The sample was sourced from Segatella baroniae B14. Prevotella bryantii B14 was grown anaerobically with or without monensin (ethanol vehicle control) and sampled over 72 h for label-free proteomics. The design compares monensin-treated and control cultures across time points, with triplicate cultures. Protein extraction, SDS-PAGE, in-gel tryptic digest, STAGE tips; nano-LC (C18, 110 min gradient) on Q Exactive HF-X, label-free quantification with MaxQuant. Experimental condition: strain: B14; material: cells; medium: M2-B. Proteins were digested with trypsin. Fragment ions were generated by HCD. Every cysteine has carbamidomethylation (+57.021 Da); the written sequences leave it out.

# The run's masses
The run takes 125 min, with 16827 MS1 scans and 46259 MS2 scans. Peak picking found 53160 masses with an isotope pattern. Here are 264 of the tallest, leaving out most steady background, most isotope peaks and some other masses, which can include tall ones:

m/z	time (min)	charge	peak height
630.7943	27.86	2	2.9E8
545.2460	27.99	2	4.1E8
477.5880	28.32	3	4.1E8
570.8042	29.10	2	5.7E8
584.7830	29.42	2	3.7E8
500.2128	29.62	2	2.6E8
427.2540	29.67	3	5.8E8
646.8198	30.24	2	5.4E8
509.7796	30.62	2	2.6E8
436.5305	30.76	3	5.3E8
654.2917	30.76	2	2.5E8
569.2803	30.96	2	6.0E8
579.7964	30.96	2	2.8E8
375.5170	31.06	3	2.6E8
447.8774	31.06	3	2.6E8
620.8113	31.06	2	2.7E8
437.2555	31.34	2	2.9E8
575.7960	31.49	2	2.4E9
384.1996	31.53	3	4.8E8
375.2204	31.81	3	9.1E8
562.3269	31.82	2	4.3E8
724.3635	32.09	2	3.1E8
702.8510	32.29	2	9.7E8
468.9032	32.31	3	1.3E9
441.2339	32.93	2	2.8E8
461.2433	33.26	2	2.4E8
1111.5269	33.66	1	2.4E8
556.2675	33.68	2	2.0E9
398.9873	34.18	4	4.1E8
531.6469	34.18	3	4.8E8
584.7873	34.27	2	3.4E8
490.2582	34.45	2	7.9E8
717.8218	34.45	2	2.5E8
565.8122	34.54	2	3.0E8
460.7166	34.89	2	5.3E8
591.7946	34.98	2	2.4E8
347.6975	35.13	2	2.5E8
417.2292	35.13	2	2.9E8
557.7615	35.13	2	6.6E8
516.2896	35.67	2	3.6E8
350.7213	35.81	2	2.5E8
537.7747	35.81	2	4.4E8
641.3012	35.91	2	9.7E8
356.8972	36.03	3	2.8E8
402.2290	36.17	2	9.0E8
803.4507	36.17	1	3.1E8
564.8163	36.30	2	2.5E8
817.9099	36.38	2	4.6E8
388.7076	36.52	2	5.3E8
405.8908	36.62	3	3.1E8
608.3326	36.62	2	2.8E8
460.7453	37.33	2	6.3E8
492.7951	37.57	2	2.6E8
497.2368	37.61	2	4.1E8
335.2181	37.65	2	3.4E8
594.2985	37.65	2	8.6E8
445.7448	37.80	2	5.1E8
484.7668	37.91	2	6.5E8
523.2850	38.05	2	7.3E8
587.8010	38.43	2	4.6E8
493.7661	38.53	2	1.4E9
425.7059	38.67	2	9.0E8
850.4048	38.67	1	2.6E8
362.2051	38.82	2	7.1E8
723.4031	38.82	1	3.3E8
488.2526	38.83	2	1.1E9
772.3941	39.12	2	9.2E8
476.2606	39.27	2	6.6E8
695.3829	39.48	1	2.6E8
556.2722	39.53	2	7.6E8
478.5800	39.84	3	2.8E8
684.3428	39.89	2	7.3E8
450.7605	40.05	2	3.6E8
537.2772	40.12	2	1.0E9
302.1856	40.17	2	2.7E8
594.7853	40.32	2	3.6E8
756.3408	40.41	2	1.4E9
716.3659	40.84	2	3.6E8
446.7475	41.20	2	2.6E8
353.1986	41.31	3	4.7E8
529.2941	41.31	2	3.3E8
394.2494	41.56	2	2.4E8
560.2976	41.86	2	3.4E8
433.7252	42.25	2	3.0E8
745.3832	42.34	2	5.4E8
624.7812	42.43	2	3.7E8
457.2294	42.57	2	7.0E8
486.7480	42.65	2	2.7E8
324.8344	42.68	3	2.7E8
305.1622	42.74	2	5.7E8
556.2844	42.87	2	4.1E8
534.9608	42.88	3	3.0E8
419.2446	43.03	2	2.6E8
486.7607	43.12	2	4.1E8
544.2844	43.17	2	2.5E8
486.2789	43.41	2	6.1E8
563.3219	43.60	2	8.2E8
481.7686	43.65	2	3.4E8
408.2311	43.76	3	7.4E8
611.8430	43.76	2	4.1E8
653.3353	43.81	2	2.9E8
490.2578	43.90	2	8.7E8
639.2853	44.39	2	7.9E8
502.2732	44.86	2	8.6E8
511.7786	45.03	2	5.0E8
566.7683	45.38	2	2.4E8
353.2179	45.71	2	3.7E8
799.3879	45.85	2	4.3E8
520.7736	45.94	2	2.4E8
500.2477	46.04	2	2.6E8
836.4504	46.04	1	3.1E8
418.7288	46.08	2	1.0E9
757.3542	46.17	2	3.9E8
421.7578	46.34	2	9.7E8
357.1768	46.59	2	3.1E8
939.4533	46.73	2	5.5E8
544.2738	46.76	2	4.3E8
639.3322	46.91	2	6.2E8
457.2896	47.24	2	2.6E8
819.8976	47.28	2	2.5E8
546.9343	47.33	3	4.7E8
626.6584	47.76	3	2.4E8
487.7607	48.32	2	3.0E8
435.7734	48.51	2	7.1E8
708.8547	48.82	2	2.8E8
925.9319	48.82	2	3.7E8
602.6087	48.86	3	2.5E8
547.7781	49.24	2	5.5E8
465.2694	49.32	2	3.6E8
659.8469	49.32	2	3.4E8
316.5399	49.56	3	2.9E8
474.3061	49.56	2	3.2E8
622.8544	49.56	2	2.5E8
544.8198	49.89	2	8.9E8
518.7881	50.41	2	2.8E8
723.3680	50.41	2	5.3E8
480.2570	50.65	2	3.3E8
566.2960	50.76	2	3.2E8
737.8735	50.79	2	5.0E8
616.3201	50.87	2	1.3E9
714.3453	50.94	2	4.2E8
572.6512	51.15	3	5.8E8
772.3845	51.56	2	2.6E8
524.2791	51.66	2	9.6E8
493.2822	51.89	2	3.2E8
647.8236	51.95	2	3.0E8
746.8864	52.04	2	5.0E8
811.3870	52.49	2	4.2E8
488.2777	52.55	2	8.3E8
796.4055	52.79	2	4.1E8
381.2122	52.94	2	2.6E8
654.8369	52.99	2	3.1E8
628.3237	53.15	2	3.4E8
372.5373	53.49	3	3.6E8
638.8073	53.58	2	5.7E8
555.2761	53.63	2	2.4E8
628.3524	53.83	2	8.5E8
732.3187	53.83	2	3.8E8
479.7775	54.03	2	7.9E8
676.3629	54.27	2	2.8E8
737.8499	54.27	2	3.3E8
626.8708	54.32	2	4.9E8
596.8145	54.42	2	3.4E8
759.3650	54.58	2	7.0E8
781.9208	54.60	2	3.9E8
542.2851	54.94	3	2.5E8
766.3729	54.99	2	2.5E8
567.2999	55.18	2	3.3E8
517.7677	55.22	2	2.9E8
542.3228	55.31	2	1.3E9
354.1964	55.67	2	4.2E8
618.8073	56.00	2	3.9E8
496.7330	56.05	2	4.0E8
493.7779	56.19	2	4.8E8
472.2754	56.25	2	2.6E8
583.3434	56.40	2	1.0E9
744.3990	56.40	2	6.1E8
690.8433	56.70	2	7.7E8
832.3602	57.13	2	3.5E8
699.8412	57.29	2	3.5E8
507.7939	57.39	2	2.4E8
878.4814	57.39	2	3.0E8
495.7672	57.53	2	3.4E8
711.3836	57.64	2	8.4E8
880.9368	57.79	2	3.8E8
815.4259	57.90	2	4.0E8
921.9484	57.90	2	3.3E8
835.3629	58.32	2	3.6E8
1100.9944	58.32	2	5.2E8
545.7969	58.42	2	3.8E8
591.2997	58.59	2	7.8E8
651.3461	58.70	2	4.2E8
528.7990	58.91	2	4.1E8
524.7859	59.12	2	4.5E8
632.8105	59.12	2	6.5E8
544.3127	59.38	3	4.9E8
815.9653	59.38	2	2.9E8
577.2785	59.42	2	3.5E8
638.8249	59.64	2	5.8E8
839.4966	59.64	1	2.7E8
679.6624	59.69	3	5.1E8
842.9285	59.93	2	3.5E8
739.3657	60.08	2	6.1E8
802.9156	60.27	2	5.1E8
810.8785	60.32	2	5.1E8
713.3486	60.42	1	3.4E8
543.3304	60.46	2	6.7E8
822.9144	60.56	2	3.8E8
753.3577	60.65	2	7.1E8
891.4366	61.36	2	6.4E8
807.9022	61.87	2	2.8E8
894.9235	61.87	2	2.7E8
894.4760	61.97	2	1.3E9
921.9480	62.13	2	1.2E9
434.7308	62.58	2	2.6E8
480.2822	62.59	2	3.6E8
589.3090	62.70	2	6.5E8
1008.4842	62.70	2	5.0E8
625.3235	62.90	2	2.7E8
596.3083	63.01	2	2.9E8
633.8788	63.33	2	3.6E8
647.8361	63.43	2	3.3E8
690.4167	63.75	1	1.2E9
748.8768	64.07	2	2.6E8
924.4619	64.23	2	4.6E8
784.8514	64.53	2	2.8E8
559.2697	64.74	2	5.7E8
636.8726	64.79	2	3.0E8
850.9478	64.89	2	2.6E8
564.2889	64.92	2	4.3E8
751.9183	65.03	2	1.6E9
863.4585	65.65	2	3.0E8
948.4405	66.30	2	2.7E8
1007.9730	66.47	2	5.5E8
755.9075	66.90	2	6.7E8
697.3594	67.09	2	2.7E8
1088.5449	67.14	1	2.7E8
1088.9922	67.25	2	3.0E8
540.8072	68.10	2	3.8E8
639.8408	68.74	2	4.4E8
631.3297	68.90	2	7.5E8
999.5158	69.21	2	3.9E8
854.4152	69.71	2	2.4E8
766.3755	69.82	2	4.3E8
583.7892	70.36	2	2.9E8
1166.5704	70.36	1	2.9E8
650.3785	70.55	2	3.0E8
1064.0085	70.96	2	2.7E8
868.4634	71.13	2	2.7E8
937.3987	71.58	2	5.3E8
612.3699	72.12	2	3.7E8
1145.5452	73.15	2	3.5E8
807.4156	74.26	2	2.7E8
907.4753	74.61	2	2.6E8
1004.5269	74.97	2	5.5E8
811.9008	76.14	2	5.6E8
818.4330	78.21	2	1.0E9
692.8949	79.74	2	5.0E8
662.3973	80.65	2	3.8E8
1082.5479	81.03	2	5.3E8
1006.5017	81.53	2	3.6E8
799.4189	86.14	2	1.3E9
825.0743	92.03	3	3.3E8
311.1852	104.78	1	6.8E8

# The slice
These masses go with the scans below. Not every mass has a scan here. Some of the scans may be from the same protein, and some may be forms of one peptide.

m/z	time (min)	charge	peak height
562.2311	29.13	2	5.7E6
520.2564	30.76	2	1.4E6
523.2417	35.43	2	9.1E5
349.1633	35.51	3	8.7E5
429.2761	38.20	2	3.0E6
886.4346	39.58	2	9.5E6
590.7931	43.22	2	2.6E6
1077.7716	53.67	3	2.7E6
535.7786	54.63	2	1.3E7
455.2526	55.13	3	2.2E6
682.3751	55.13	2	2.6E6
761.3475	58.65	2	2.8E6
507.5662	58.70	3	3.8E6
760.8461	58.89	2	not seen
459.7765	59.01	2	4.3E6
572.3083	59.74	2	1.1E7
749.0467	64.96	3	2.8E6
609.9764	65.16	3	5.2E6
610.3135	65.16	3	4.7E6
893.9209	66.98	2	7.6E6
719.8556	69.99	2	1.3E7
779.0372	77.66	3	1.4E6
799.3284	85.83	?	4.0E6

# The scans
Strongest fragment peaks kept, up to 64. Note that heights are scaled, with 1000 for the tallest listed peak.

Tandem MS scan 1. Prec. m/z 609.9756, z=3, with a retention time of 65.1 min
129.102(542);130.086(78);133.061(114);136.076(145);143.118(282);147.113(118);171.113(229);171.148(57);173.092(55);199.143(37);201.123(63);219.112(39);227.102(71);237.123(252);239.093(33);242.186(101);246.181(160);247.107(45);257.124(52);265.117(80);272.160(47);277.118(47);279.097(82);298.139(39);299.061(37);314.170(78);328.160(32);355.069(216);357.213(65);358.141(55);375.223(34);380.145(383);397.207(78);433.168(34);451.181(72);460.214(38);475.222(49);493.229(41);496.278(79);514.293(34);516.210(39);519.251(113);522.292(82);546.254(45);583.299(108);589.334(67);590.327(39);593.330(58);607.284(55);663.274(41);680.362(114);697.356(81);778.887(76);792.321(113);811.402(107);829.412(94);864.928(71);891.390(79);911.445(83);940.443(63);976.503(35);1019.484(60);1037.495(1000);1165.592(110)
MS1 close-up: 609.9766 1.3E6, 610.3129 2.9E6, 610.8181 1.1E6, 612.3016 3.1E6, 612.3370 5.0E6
Ranking:
1. VATYDLKPEMSAFEVK, confident, 99%
Peak assignments: y1-18 = 129.102, y1-17 = 130.086, immonium Y = 136.076, a2 = 143.118, y1 = 147.113, b2 = 171.113, int AT = 173.092, int AF = 219.112, int PE = 227.102, int TY-28 = 237.123, int LK = 242.186, y2 = 246.181, int TY-18 = 247.107, int TY = 265.117, b3 = 272.160, int FE = 277.118, int YD = 279.097, y3-18 = 357.213, int PEM = 358.141, y3 = 375.223, int TYD = 380.145, int ATYD = 451.181, int TYDL = 493.229, int PEMSA = 516.210, y9^2 = 519.251, y4 = 522.292, y10^2 = 583.299, y5 = 593.330, y6 = 680.362, y12^2 = 697.356, y13^2 = 778.887, y7 = 811.402, y14^2 = 829.412, y15^2 = 864.928, y8 = 940.443, y9-18 = 1019.484, y9 = 1037.495, y10 = 1165.592

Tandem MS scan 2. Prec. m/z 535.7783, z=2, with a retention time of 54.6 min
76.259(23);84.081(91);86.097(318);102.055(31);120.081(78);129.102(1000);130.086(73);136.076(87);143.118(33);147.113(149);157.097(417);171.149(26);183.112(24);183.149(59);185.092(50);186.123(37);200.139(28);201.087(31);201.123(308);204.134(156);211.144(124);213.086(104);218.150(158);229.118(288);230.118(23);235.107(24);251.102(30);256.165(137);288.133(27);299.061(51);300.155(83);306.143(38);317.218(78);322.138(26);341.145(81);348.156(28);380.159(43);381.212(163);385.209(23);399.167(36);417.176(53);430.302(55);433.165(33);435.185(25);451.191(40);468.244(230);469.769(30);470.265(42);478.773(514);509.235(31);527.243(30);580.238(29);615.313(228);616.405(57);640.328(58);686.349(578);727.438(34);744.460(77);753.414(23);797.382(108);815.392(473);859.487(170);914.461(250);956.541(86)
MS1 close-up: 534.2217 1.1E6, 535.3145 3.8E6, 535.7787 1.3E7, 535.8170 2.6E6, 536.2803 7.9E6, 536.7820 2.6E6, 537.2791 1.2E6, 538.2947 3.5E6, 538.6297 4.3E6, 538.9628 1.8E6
Ranking:
1. GVVEAFSYAK, confident, 99%
Peak assignments: immonium K-17 = 84.081, immonium E = 102.055, immonium F = 120.081, a2 = 129.102, y1-17 = 130.086, immonium Y = 136.076, y1 = 147.113, b2 = 157.097, y2-18 = 200.139, int EA = 201.087, y2-17 = 201.123, y2 = 218.150, int VE = 229.118, int FS = 235.107, int SY = 251.102, b3 = 256.165, int AFS-18 = 288.133, int VEA = 300.155, int AFS = 306.143, int SYA = 322.138, int EAF = 348.156, y3 = 381.212, b4 = 385.209, int EAFS = 435.185, y4 = 468.244, y5 = 615.313, y6 = 686.349, y7-18 = 797.382, y7 = 815.392, y8 = 914.461
Likely interfering peptide: IPDQSVLLGK, 2+, precursor 535.32. Ions: y2 = 204.134, b2 = 211.144, y3 = 317.218, y4 = 430.302, y6 = 616.405, b6 = 640.328, y7 = 744.460, b7 = 753.414, y8 = 859.487, y9 = 956.541

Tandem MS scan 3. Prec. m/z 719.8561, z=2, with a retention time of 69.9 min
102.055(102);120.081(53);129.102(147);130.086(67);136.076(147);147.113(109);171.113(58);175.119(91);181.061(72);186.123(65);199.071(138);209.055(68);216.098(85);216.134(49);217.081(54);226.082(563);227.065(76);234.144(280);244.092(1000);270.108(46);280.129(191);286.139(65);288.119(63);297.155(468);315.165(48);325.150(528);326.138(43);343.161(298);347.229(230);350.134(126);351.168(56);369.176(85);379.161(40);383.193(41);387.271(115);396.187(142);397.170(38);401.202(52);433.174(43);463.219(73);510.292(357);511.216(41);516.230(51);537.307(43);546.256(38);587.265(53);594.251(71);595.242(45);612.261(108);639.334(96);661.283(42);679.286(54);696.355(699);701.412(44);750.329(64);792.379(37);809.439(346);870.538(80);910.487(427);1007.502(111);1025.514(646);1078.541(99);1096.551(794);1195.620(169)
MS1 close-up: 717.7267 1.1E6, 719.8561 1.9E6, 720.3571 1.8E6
Ranking:
1. ENVADTLGEYLSK, confident, 99%
Peak assignments: a1 = 102.055, y1-18 = 129.102, y1-17 = 130.086, immonium Y = 136.076, y1 = 147.113, int VA = 171.113, int DT-18 = 199.071, a2 = 216.098, y2-18 = 216.134, int DT = 217.081, b2-18 = 226.082, b2-17 = 227.065, y2 = 234.144, b2 = 244.092, int ADT-18 = 270.108, int VAD = 286.139, int ADT = 288.119, a3 = 315.165, b3-18 = 325.150, b3-17 = 326.138, b3 = 343.161, y3 = 347.229, int GEY = 350.134, b4-18 = 396.187, b4-17 = 397.170, int ADTL = 401.202, int LGEY = 463.219, y4 = 510.292, b5-18 = 511.216, b6-18 = 612.261, y5 = 639.334, y6 = 696.355, y7 = 809.439, y8 = 910.487, y9-18 = 1007.502, y9 = 1025.514, y10-18 = 1078.541, y10 = 1096.551, y11 = 1195.620

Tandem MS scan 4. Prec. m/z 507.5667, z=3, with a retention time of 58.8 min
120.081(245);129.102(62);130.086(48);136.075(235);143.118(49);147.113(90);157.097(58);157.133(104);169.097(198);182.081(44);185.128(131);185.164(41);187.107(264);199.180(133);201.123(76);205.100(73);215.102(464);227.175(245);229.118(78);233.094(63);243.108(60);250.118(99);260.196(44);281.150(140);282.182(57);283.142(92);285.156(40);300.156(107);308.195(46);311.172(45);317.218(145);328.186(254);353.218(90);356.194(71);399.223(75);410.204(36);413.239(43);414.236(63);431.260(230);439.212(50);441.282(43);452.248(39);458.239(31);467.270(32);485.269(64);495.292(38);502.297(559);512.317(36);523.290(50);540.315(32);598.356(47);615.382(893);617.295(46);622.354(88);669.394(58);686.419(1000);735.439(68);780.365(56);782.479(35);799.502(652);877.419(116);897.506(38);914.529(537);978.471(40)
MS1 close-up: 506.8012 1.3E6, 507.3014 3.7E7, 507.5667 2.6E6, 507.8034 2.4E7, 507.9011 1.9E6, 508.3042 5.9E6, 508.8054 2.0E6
Ranking:
1. FYTMTPYDAHFK, fairly confident, 90%
Peak assignments: immonium F = 120.081, y1-18 = 129.102, y1-17 = 130.086, immonium Y = 136.075, y1 = 147.113, a2 = 283.142, y7^2 = 439.212, y6 = 780.365, y7 = 877.419, y8 = 978.471
Likely interfering peptide: VDLALANGLK, 2+, precursor 507.30. Ions: b2 = 215.102, y2 = 260.196, y3 = 317.218, b3 = 328.186, b4 = 399.223, y4 = 431.260, y5 = 502.297, y6 = 615.382, y7 = 686.419, y8 = 799.502, y9 = 914.529

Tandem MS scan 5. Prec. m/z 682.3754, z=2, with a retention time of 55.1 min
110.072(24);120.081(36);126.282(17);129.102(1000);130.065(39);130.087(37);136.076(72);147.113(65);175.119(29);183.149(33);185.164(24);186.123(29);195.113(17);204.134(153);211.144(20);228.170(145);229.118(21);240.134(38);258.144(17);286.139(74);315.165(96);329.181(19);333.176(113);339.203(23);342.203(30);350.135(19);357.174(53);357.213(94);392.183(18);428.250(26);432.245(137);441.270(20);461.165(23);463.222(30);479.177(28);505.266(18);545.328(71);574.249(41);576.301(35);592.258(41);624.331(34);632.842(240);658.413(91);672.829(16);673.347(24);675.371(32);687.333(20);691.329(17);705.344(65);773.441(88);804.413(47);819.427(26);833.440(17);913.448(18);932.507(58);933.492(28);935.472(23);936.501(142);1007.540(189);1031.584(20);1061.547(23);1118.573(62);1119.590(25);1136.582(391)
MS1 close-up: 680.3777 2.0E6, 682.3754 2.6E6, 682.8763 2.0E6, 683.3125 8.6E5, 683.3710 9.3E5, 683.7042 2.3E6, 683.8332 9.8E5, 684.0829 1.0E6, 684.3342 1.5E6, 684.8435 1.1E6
Ranking:
1. VKEAYDLLVEGK, confident, 99%
Peak assignments: y1-18 = 129.102, y1-17 = 130.087, immonium Y = 136.076, y1 = 147.113, y2-18 = 186.123, y2 = 204.134, b2-17 = 211.144, b2 = 228.170, int DL = 229.118, int KE-18 = 240.134, int KE = 258.144, int VEG = 286.139, y3-18 = 315.165, int KEA = 329.181, y3 = 333.176, b3-18 = 339.203, int DLL = 342.203, int AYD = 350.135, b3 = 357.213, int YDL = 392.183, b4 = 428.250, y4 = 432.245, int DLLV = 441.270, int AYDL = 463.222, int EAYD = 479.177, int YDLL = 505.266, y5 = 545.328, y11-17^2 = 624.331, y11^2 = 632.842, y6 = 658.413, y7 = 773.441, b7 = 819.427, b8 = 932.507, y8 = 936.501, y9 = 1007.540, b9 = 1031.584, y10-18 = 1118.573, y10 = 1136.582

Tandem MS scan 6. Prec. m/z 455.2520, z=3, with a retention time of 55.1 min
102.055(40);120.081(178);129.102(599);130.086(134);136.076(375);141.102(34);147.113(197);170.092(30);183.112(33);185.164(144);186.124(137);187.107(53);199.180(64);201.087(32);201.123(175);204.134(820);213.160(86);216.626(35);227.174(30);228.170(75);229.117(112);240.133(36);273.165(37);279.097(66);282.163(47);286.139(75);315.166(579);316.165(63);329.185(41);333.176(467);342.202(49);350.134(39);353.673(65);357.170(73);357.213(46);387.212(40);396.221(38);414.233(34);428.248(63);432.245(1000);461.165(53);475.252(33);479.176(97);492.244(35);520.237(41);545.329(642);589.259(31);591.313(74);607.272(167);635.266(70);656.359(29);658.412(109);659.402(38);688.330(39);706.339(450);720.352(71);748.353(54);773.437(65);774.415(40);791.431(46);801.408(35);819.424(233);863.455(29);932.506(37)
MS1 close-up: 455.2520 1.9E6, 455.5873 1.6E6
The same neutral mass as scan 5, at another charge and at about the same time. Shared peaks include that scan's b8, y1, y2, y3, y4, y5, y6 and y7.
Ranking:
1. VKEAYDLLVEGK, confident, 99%
Peak assignments: immonium E = 102.055, y1-18 = 129.102, y1-17 = 130.086, immonium Y = 136.076, y1 = 147.113, int LV-28 = 185.164, y2-18 = 186.124, y2-17 = 187.107, int LL-28 = 199.180, int EA = 201.087, int DL-28 = 201.123, y2 = 204.134, int LV = 213.160, y4^2 = 216.626, int LL = 227.174, b2 = 228.170, int DL = 229.117, y5^2 = 273.165, int YD = 279.097, int VEG = 286.139, y3-18 = 315.166, y3 = 333.176, int DLL = 342.202, int AYD = 350.134, b6^2 = 353.673, b3 = 357.213, y4-18 = 414.233, b4 = 428.248, y4 = 432.245, int EAYD = 479.176, int KEAY = 492.244, y5 = 545.329, b5 = 591.313, y6 = 658.412, b6-18 = 688.330, b6 = 706.339, y7 = 773.437, a7 = 791.431, b7-18 = 801.408, b7 = 819.424, b8 = 932.506

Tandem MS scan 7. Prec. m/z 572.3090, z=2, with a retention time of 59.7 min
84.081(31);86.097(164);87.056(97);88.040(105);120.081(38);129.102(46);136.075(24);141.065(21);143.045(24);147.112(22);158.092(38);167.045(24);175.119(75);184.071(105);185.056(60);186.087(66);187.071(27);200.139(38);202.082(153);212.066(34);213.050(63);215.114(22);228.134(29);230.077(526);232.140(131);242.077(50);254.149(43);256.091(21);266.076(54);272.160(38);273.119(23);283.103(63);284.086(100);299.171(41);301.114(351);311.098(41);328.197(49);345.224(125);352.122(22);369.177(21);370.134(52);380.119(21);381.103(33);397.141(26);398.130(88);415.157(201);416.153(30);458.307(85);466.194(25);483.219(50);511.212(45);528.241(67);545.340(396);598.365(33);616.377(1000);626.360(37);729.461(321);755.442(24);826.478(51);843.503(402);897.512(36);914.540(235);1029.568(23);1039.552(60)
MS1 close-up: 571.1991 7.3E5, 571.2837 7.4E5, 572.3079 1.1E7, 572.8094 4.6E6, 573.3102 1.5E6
Ranking:
1. NDANIASIIGR, confident, 99%
Peak assignments: immonium L/I = 86.097, a1 = 87.056, immonium D = 88.040, y1-17 = 158.092, y1 = 175.119, int AN = 186.087, int DA = 187.071, int NI-28 = 200.139, a2 = 202.082, b2-18 = 212.066, b2-17 = 213.050, y2-17 = 215.114, int NI = 228.134, b2 = 230.077, y2 = 232.140, int IAS-18 = 254.149, int IAS = 272.160, a3 = 273.119, b3-18 = 283.103, b3-17 = 284.086, int ANI = 299.171, b3 = 301.114, y3-17 = 328.197, y3 = 345.224, b4-18 = 397.141, b4-17 = 398.130, b4 = 415.157, y4 = 458.307, b5-17 = 511.212, b5 = 528.241, y5 = 545.340, y6-18 = 598.365, y6 = 616.377, y7 = 729.461, y8-17 = 826.478, y8 = 843.503, y9-17 = 897.512, y9 = 914.540, y10 = 1029.568

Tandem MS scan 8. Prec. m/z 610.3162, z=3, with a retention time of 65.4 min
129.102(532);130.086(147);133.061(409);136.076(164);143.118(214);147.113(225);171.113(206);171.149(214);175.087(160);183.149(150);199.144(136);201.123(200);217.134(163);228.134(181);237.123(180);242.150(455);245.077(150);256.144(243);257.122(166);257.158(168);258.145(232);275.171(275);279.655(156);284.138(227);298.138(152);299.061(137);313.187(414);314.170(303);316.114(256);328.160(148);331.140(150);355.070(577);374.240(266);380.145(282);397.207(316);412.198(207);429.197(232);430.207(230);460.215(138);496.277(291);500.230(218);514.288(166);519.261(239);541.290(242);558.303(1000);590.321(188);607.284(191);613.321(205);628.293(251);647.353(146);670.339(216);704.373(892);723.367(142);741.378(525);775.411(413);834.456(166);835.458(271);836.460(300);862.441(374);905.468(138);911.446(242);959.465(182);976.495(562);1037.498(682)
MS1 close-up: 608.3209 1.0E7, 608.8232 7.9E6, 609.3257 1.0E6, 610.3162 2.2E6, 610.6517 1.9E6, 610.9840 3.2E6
Ranking:
1. VATYDLKPEMSAFEVK picked at isotope +1, doubtful, 35%
2. YGDKPALTFRNFGSQK, doubtful, 20%
3. none of these, tentative, 45%
Peak assignments (first sequence): y1-18 = 129.102, y1-17 = 130.086, immonium Y = 136.076, a2 = 143.118, y1 = 147.113, b2 = 171.113, y9^2 = 519.261, y9 = 1037.498

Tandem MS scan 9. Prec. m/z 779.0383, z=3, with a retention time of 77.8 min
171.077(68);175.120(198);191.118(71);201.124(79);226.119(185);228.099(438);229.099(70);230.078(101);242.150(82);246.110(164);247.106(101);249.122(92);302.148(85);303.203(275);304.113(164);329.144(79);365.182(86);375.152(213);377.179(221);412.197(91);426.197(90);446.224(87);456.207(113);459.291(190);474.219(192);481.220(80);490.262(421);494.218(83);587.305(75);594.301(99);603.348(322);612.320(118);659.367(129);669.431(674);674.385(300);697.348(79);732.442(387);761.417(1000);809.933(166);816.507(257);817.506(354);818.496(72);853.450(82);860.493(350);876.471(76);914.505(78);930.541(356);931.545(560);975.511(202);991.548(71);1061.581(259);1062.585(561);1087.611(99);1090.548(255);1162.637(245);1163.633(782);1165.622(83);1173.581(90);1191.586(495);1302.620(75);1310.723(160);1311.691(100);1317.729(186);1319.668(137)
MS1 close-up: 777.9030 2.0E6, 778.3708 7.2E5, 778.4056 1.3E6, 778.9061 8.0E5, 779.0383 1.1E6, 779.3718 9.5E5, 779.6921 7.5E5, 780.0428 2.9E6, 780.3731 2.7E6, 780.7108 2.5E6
Ranking: unknown
Several fragments fit a peptide of similar m/z: SSAFTMNFPLGVGVK, 2+, precursor 777.90. Ions: b3 = 246.110, y3 = 303.203, y5 = 459.291, y7 = 669.431, y9 = 930.541, y10 = 1061.581, y11 = 1162.637

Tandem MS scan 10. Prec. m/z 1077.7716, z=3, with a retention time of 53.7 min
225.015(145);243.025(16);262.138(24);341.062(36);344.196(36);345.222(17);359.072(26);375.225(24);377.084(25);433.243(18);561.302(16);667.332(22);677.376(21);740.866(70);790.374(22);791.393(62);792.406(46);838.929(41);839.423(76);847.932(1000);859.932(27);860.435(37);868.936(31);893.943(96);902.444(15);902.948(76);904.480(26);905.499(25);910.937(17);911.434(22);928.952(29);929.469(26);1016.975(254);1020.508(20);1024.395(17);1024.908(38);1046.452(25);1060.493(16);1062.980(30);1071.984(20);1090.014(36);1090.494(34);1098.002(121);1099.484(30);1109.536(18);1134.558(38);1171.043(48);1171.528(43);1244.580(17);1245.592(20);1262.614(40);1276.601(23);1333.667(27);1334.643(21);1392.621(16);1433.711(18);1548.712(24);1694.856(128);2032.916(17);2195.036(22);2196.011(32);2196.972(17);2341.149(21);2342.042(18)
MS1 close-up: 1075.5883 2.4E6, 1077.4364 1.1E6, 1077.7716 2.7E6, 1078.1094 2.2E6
Ranking: no confident match

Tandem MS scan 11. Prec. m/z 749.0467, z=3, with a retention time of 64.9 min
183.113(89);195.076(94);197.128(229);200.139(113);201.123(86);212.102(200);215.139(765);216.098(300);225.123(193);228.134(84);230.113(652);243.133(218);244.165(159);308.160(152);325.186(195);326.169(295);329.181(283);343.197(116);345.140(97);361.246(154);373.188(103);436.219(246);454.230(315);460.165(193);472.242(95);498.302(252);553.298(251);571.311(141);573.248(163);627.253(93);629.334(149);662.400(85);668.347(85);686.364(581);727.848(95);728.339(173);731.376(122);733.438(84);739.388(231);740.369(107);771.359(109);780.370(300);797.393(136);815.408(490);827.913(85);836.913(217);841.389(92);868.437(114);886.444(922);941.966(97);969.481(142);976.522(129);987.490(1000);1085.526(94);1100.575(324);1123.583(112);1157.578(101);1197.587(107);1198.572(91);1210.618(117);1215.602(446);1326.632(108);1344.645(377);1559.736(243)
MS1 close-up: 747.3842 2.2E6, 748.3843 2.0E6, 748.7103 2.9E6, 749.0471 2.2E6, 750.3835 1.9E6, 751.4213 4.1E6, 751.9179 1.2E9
Ranking:
1. ELTQVLSQEDLTAEGMHTIK picked at isotope +2, confident, 99%
Peak assignments: int LS-18 = 183.113, int QV-28 = 200.139, int LS = 201.123, int TQ-18 = 212.102, a2 = 215.139, int SQ = 216.098, b2-18 = 225.123, int QV = 228.134, int TQ = 230.113, b2 = 243.133, int LTQ-18 = 325.186, b3-18 = 326.169, int TQV = 329.181, int LTQ = 343.197, int SQE = 345.140, y3 = 361.246, b4-18 = 454.230, int SQED = 460.165, b4 = 472.242, y4 = 498.302, b5-18 = 553.298, b5 = 571.311, y6 = 686.364, y13-18^2 = 727.848, y13-17^2 = 728.339, y14-18^2 = 771.359, y14^2 = 780.370, y7-18 = 797.393, y7 = 815.408, y15-18^2 = 827.913, y15^2 = 836.913, y8-18 = 868.437, y8 = 886.444, y17-17^2 = 941.966, y9-18 = 969.481, y9 = 987.490, y10 = 1100.575, y11-18 = 1197.587, y11-17 = 1198.572, y11 = 1215.602, y12-18 = 1326.632, y12 = 1344.645, y14 = 1559.736

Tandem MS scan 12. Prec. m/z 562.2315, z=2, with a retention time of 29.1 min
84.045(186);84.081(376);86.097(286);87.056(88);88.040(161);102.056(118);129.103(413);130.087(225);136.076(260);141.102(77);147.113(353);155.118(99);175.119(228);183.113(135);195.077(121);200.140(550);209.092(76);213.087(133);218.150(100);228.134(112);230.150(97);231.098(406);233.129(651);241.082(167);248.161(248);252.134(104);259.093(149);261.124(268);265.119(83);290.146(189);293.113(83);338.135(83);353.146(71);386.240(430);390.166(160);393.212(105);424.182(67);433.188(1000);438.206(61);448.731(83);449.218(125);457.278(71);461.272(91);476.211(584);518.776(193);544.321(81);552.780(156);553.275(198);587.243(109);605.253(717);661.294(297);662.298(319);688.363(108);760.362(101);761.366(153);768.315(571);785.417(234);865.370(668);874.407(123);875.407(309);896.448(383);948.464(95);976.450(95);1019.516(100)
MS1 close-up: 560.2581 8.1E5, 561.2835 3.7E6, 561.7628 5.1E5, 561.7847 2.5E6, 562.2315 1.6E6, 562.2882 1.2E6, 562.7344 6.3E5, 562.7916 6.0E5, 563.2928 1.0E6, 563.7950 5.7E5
Ranking:
1. EEPYEGEDR, confident, 99%
Peak assignments: immonium E-18 = 84.045, immonium D = 88.040, a1 = 102.056, immonium Y = 136.076, y1 = 175.119, a2 = 231.098, b2-18 = 241.082, b2 = 259.093, y2 = 290.146, b3-18 = 338.135, int EPY = 390.166, y7-18^2 = 424.182, y7^2 = 433.188, y4 = 476.211, y5-18 = 587.243, y5 = 605.253, y6 = 768.315, y7 = 865.370
Likely interfering peptide: YERPDVNTK, 2+, precursor 561.28. Ions: y1 = 147.113, y2 = 248.161, b2 = 293.113, b3 = 449.218, y4 = 461.272, b5 = 661.294, b6 = 760.362, b7 = 874.407

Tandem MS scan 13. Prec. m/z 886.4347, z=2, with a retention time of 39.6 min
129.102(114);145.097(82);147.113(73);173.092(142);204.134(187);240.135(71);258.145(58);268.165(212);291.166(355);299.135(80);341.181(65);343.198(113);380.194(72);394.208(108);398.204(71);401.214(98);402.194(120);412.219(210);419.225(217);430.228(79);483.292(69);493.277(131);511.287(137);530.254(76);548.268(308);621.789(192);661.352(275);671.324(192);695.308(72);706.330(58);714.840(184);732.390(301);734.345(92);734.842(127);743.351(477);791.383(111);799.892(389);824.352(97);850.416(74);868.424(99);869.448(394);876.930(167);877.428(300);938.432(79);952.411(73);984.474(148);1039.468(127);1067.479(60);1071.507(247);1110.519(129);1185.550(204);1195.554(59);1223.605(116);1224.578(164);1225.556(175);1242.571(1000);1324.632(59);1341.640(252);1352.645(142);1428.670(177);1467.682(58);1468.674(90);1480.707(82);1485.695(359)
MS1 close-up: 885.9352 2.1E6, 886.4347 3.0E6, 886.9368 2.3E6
Ranking: no confident match

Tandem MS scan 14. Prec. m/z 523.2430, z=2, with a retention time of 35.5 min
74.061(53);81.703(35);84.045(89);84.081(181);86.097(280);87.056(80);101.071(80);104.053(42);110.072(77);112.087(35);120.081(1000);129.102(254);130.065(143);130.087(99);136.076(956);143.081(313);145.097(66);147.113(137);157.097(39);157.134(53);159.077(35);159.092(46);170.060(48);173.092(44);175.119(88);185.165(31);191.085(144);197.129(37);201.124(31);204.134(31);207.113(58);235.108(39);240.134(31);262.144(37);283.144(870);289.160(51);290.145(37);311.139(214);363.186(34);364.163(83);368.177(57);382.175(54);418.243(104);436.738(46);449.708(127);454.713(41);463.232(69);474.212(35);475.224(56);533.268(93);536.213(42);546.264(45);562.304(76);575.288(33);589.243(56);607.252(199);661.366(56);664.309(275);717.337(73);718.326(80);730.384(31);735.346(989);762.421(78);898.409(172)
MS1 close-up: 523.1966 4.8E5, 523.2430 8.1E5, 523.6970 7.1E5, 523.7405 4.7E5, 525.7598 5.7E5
Ranking:
1. FYAMDRDK, confident, 99%
Peak assignments: immonium K-17 = 84.081, immonium M = 104.053, immonium R-17 = 112.087, immonium F = 120.081, y1-18 = 129.102, y1-17 = 130.087, immonium Y = 136.076, y1 = 147.113, int YA-28 = 207.113, int YA = 235.108, a2 = 283.144, b2 = 311.139, b3-18 = 364.163, y6^2 = 368.177, b3 = 382.175, y3 = 418.243, y7^2 = 449.708, int AMDR = 474.212, y4 = 533.268, y5 = 664.309, y6-18 = 717.337, y6-17 = 718.326, y6 = 735.346, y7 = 898.409
Likely interfering peptide: VGQTVVVCGK, 2+, precursor 523.79. Ions: b2 = 157.097, y2 = 204.134, y4 = 463.232, y5 = 562.304, y6 = 661.366, y7 = 762.421

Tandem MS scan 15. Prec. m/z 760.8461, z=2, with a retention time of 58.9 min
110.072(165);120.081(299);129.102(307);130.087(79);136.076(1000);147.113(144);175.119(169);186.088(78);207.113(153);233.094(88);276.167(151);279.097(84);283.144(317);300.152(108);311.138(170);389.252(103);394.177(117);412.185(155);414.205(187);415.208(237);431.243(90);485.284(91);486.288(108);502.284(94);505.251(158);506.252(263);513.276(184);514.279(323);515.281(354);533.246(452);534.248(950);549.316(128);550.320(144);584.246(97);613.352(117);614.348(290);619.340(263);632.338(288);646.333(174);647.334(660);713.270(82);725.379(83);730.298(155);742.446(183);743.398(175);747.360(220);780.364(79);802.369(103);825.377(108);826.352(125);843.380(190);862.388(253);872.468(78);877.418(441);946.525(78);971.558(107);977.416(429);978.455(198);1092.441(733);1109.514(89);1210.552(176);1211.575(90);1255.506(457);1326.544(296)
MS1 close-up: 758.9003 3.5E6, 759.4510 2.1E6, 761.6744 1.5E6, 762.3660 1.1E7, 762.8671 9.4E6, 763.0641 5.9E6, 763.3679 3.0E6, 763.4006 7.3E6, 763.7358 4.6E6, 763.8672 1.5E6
Same neutral mass as scan 4, in a different charge state and at about the same time. Shared peaks include that scan's y1, y6, y7 and y8.
Ranking:
1. FYTMTPYDAHFK, confident, 99%
Peak assignments: immonium H = 110.072, immonium F = 120.081, y1-18 = 129.102, y1-17 = 130.087, immonium Y = 136.076, y1 = 147.113, a2 = 283.144, b2 = 311.138, b3-18 = 394.177, b3 = 412.185, y3 = 431.243, y4 = 502.284, int PYDAH = 584.246, y6 = 780.364, y7 = 877.418, y8 = 978.455, y9 = 1109.514, y10 = 1210.552

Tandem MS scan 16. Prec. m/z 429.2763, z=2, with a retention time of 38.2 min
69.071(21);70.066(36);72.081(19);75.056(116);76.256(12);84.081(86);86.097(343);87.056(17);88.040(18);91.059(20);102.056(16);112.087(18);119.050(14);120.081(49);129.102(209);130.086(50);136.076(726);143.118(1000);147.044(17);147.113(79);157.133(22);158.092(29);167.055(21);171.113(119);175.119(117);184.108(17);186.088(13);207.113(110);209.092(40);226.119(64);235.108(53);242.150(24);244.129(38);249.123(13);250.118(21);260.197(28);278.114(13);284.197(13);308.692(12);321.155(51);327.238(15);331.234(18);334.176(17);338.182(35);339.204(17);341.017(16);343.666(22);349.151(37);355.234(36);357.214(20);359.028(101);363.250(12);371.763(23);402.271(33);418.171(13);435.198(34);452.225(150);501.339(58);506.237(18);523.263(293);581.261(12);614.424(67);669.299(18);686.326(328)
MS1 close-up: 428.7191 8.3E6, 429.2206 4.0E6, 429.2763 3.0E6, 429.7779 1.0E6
Ranking:
1. DKLVAAIK, confident, 99%
Peak assignments: immonium V = 72.081, immonium K-17 = 84.081, immonium L/I = 86.097, a1 = 88.040, y1-18 = 129.102, y1-17 = 130.086, y1 = 147.113, b2-18 = 226.119, b2 = 244.129, y2 = 260.197, y3 = 331.234, b3-18 = 339.204, b3 = 357.214, y7-17^2 = 363.250, y7^2 = 371.763, y4 = 402.271, y5 = 501.339, y6 = 614.424
Likely interfering peptide: GIYANYR, 2+, precursor 428.72. Ions: b2 = 171.113, y1 = 175.119, b3 = 334.176, y2 = 338.182, y3 = 452.225, y4 = 523.263, y5 = 686.326

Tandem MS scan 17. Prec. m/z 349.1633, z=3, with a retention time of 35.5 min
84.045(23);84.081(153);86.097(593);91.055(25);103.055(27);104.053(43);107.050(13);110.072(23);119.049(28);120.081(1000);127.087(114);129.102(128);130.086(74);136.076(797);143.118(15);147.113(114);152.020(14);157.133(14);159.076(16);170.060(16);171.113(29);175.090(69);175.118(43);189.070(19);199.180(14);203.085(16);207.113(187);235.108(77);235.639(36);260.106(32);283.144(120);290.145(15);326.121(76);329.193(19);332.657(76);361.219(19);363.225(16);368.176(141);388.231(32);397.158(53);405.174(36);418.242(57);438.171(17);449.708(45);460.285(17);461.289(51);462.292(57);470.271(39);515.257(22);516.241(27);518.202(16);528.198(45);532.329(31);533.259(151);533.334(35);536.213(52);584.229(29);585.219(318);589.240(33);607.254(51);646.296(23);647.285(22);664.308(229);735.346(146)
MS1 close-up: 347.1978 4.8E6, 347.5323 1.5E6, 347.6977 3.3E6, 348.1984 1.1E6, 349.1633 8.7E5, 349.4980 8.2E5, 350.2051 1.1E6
The same neutral mass as scan 14, at another charge and at about the same time. Recurring here: scan 14's y1, y3, y5, y6, y6^2 and y7^2.
Ranking:
1. FYAMDRDK, confident, 99%
Peak assignments: immonium K-17 = 84.081, immonium M = 104.053, immonium F = 120.081, y1-18 = 129.102, y1-17 = 130.086, immonium Y = 136.076, y1 = 147.113, int AM-28 = 175.090, int AM = 203.085, int YA-28 = 207.113, int YA = 235.108, a2 = 283.144, y5^2 = 332.657, y6^2 = 368.176, y3 = 418.242, y7^2 = 449.708, y4-18 = 515.257, y4-17 = 516.241, int MDRD = 518.202, y5-18 = 646.296, y5-17 = 647.285, y5 = 664.308, y6 = 735.346

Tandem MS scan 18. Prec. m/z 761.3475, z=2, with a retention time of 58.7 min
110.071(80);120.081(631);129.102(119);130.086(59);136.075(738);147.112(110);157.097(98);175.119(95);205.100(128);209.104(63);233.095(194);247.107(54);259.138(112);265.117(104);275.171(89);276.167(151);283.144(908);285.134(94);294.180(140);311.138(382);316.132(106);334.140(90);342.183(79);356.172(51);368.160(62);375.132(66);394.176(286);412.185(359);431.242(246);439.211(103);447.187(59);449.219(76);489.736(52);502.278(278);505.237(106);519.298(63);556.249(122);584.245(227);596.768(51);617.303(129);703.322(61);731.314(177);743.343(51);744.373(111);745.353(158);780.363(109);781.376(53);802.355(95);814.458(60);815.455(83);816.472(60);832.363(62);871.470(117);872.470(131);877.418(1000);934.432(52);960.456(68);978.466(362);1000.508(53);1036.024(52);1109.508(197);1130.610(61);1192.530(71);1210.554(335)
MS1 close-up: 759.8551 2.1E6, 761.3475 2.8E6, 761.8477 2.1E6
Ranking:
1. FYTMTPYDAHFK picked at isotope +1, confident, 99%
Peak assignments: immonium H = 110.071, immonium F = 120.081, y1-18 = 129.102, y1-17 = 130.086, immonium Y = 136.075, y1 = 147.112, int TM-28 = 205.100, int AH = 209.104, int TM = 233.095, int YT-18 = 247.107, int YT = 265.117, a2 = 283.144, int HF = 285.134, y2 = 294.180, b2 = 311.138, int TMT-18 = 316.132, int TMT = 334.140, int AHF = 356.172, b3-18 = 394.176, b3 = 412.185, y3 = 431.242, y7^2 = 439.211, int PYDA = 447.187, y8^2 = 489.736, y4 = 502.278, int PYDAH = 584.245, y5 = 617.303, int PYDAHF = 731.314, y6 = 780.363, y7 = 877.418, y8-18 = 960.456, y8 = 978.466, y9 = 1109.508, y10 = 1210.554

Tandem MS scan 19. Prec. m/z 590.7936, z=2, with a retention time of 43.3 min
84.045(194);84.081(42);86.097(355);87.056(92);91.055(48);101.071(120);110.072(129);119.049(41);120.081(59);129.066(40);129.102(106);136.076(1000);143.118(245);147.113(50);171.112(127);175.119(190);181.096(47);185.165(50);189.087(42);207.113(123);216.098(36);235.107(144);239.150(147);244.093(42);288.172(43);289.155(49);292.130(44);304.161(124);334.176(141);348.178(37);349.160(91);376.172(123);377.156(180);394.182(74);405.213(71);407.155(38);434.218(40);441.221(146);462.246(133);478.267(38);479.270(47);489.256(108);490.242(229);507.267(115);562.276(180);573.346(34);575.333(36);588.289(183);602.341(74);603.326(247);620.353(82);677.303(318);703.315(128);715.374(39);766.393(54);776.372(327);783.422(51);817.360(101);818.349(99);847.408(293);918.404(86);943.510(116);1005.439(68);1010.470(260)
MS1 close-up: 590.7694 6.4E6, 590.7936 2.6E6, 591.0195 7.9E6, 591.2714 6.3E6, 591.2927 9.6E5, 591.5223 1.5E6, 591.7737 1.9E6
Ranking:
1. AVYAVDQCVR, confident, 99%
Peak assignments: immonium Q-17 = 84.045, immonium Q = 101.071, immonium Y = 136.076, a2 = 143.118, b2 = 171.112, y1 = 175.119, b3 = 334.176, b4 = 405.213, y3 = 434.218, y4 = 562.276, y5 = 677.303, y6 = 776.372, y7 = 847.408, y8 = 1010.470
Likely interfering peptide: QGAHIIYQDTNNSTNDFHER, 4+, precursor 590.77. Ions: y2 = 304.161, b4 = 394.182, y3 = 441.221, b5 = 507.267, y4 = 588.289, b6 = 620.353, y5 = 703.315, y6 = 817.360, y7 = 918.404, y8 = 1005.439

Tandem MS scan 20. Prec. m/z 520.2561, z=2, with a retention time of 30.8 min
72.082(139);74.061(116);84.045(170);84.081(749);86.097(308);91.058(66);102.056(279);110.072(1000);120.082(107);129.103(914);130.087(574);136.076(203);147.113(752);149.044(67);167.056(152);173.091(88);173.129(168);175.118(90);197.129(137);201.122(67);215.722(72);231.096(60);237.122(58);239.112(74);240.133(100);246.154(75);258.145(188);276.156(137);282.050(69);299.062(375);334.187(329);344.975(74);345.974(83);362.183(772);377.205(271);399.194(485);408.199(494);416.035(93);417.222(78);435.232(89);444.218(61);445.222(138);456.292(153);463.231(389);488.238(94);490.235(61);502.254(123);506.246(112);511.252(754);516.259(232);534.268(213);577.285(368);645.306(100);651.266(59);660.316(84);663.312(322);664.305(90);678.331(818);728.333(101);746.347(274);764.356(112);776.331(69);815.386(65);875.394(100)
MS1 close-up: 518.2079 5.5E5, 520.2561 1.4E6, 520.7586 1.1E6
Ranking:
1. [-17.0265]-QLHTAETEK, confident, 99%
Peak assignments: immonium T = 74.061, a1 = 84.045, immonium K-17 = 84.081, immonium L/I = 86.097, immonium E = 102.056, immonium H = 110.072, y1-18 = 129.103, y1-17 = 130.087, y1 = 147.113, int TA = 173.091, a2 = 197.129, int ET = 231.096, int HT = 239.112, y2-18 = 258.145, y2 = 276.156, a3 = 334.187, b3 = 362.183, y3 = 377.205, y7-18^2 = 399.194, y7^2 = 408.199, b4-18 = 445.222, b4 = 463.231, y4-18 = 488.238, y4 = 506.246, prec-18^2 = 511.252, b5-18 = 516.259, b5 = 534.268, y5 = 577.285, b6-18 = 645.306, y6-18 = 660.316, b6 = 663.312, y6 = 678.331, b7-18 = 746.347, b7 = 764.356, y7 = 815.386, b8-18 = 875.394

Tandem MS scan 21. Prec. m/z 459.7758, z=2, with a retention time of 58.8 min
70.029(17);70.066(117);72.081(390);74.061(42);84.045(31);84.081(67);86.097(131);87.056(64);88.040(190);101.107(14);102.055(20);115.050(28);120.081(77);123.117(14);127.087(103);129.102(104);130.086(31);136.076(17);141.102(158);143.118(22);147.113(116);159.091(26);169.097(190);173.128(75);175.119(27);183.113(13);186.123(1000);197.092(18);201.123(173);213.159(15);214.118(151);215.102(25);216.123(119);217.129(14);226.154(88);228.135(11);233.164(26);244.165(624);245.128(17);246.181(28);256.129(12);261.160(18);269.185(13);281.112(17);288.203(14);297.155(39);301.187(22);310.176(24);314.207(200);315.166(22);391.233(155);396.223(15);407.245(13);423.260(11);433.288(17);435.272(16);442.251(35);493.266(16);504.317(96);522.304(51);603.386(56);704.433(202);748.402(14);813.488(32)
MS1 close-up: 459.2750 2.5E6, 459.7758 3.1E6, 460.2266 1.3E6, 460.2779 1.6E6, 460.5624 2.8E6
Ranking:
1. NVTVLFPK picked at isotope +1, confident, 99%
Peak assignments: immonium P = 70.066, immonium V = 72.081, immonium T = 74.061, immonium K-17 = 84.081, immonium L/I = 86.097, a1 = 87.056, immonium K = 101.107, immonium F = 120.081, y1-18 = 129.102, y1-17 = 130.086, y1 = 147.113, int VT-28 = 173.128, int VT-18 = 183.113, a2 = 186.123, b2-17 = 197.092, int VT = 201.123, int VL = 213.159, b2 = 214.118, y2-18 = 226.154, int LF-28 = 233.164, y2 = 244.165, int FP = 245.128, int LF = 261.160, b3-18 = 297.155, int TVL = 314.207, b3 = 315.166, y3 = 391.233, b4-18 = 396.223, y4 = 504.317, y5 = 603.386, y6 = 704.433

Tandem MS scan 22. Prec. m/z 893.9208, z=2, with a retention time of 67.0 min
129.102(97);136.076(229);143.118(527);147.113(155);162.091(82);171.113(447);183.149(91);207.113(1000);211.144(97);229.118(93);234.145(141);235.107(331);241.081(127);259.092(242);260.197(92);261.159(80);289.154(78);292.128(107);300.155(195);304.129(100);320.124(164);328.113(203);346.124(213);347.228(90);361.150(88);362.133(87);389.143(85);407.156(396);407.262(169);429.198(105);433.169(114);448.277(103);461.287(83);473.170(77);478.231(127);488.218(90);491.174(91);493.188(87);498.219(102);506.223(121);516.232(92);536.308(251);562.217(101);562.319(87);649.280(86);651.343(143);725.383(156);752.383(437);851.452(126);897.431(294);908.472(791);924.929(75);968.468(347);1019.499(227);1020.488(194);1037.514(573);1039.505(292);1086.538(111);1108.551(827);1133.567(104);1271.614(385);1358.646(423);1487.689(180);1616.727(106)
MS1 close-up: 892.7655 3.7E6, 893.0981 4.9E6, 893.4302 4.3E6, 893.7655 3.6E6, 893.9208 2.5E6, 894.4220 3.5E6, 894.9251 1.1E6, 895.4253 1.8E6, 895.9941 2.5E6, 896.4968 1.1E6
Ranking:
1. AVEESYAEGVTDEFIK, confident, 99%
Peak assignments: y1-18 = 129.102, immonium Y = 136.076, a2 = 143.118, y1 = 147.113, b2 = 171.113, int VE = 229.118, int EE-18 = 241.081, int EE = 259.092, y2 = 260.197, int FI = 261.159, b3 = 300.155, int EES-18 = 328.113, int EES = 346.124, y3 = 407.262, b4 = 429.198, b5-18 = 498.219, b5 = 516.232, y4 = 536.308, y6 = 752.383, y7 = 851.452, y8 = 908.472, y9-18 = 1019.499, y9-17 = 1020.488, y9 = 1037.514, y10 = 1108.551, y11 = 1271.614, y12 = 1358.646, y13 = 1487.689, y14 = 1616.727
Likely interfering peptide: SFGDVPIIHNNSENLAAGDYNTLSK, 3+, precursor 892.77. Ions: y2 = 234.145, b2 = 235.107, b3 = 292.128, y3 = 347.228, b4 = 407.156, y4 = 448.277, b5 = 506.223, y5 = 562.319, y6 = 725.383, y8 = 897.431, y9 = 968.468, y10 = 1039.505

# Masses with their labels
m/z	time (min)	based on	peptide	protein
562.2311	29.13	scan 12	EEPYEGEDR	gpmI
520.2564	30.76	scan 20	[-17.0265]-QLHTAETEK	gpmI
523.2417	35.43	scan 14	FYAMDRDK	gpmI
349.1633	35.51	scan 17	FYAMDRDK	gpmI
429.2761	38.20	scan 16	DKLVAAIK	gpmI
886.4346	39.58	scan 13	not assigned	-
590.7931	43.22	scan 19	AVYAVDQCVR	gpmI
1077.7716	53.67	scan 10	not assigned	-
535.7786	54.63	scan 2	GVVEAFSYAK	gpmI
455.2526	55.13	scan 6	VKEAYDLLVEGK	gpmI
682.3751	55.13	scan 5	VKEAYDLLVEGK	gpmI
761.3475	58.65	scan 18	FYTMTPYDAHFK picked at isotope +1	gpmI
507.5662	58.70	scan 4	FYTMTPYDAHFK	gpmI
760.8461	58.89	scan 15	FYTMTPYDAHFK	gpmI
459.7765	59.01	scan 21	NVTVLFPK picked at isotope +1	gpmI
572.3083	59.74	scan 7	NDANIASIIGR	gpmI
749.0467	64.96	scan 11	ELTQVLSQEDLTAEGMHTIK picked at isotope +2	gpmI
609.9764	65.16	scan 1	VATYDLKPEMSAFEVK	gpmI
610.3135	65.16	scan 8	VATYDLKPEMSAFEVK picked at isotope +1 (only a guess)	gpmI, if the peptide is right
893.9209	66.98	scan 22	AVEESYAEGVTDEFIK	gpmI
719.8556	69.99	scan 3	ENVADTLGEYLSK	gpmI
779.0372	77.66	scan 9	not assigned	-
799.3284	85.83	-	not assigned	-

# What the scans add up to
- Scans 1, 2, 3, 4, 5, 6, 7, 11, 12, 14, 15, 16, 17, 18, 19, 20, 21 and 22: 14 peptides of 2,3-bisphosphoglycerate-independent phosphoglycerate mutase (gpmI, D8DUB1, Segatella baroniae). These scans cover residues 95-104, 173-191, 196-207, 217-232, 261-280, 284-316, 321-329, 342-350, 358-381 and 410-419 of its 506 residues. Scan 8 may belong here too.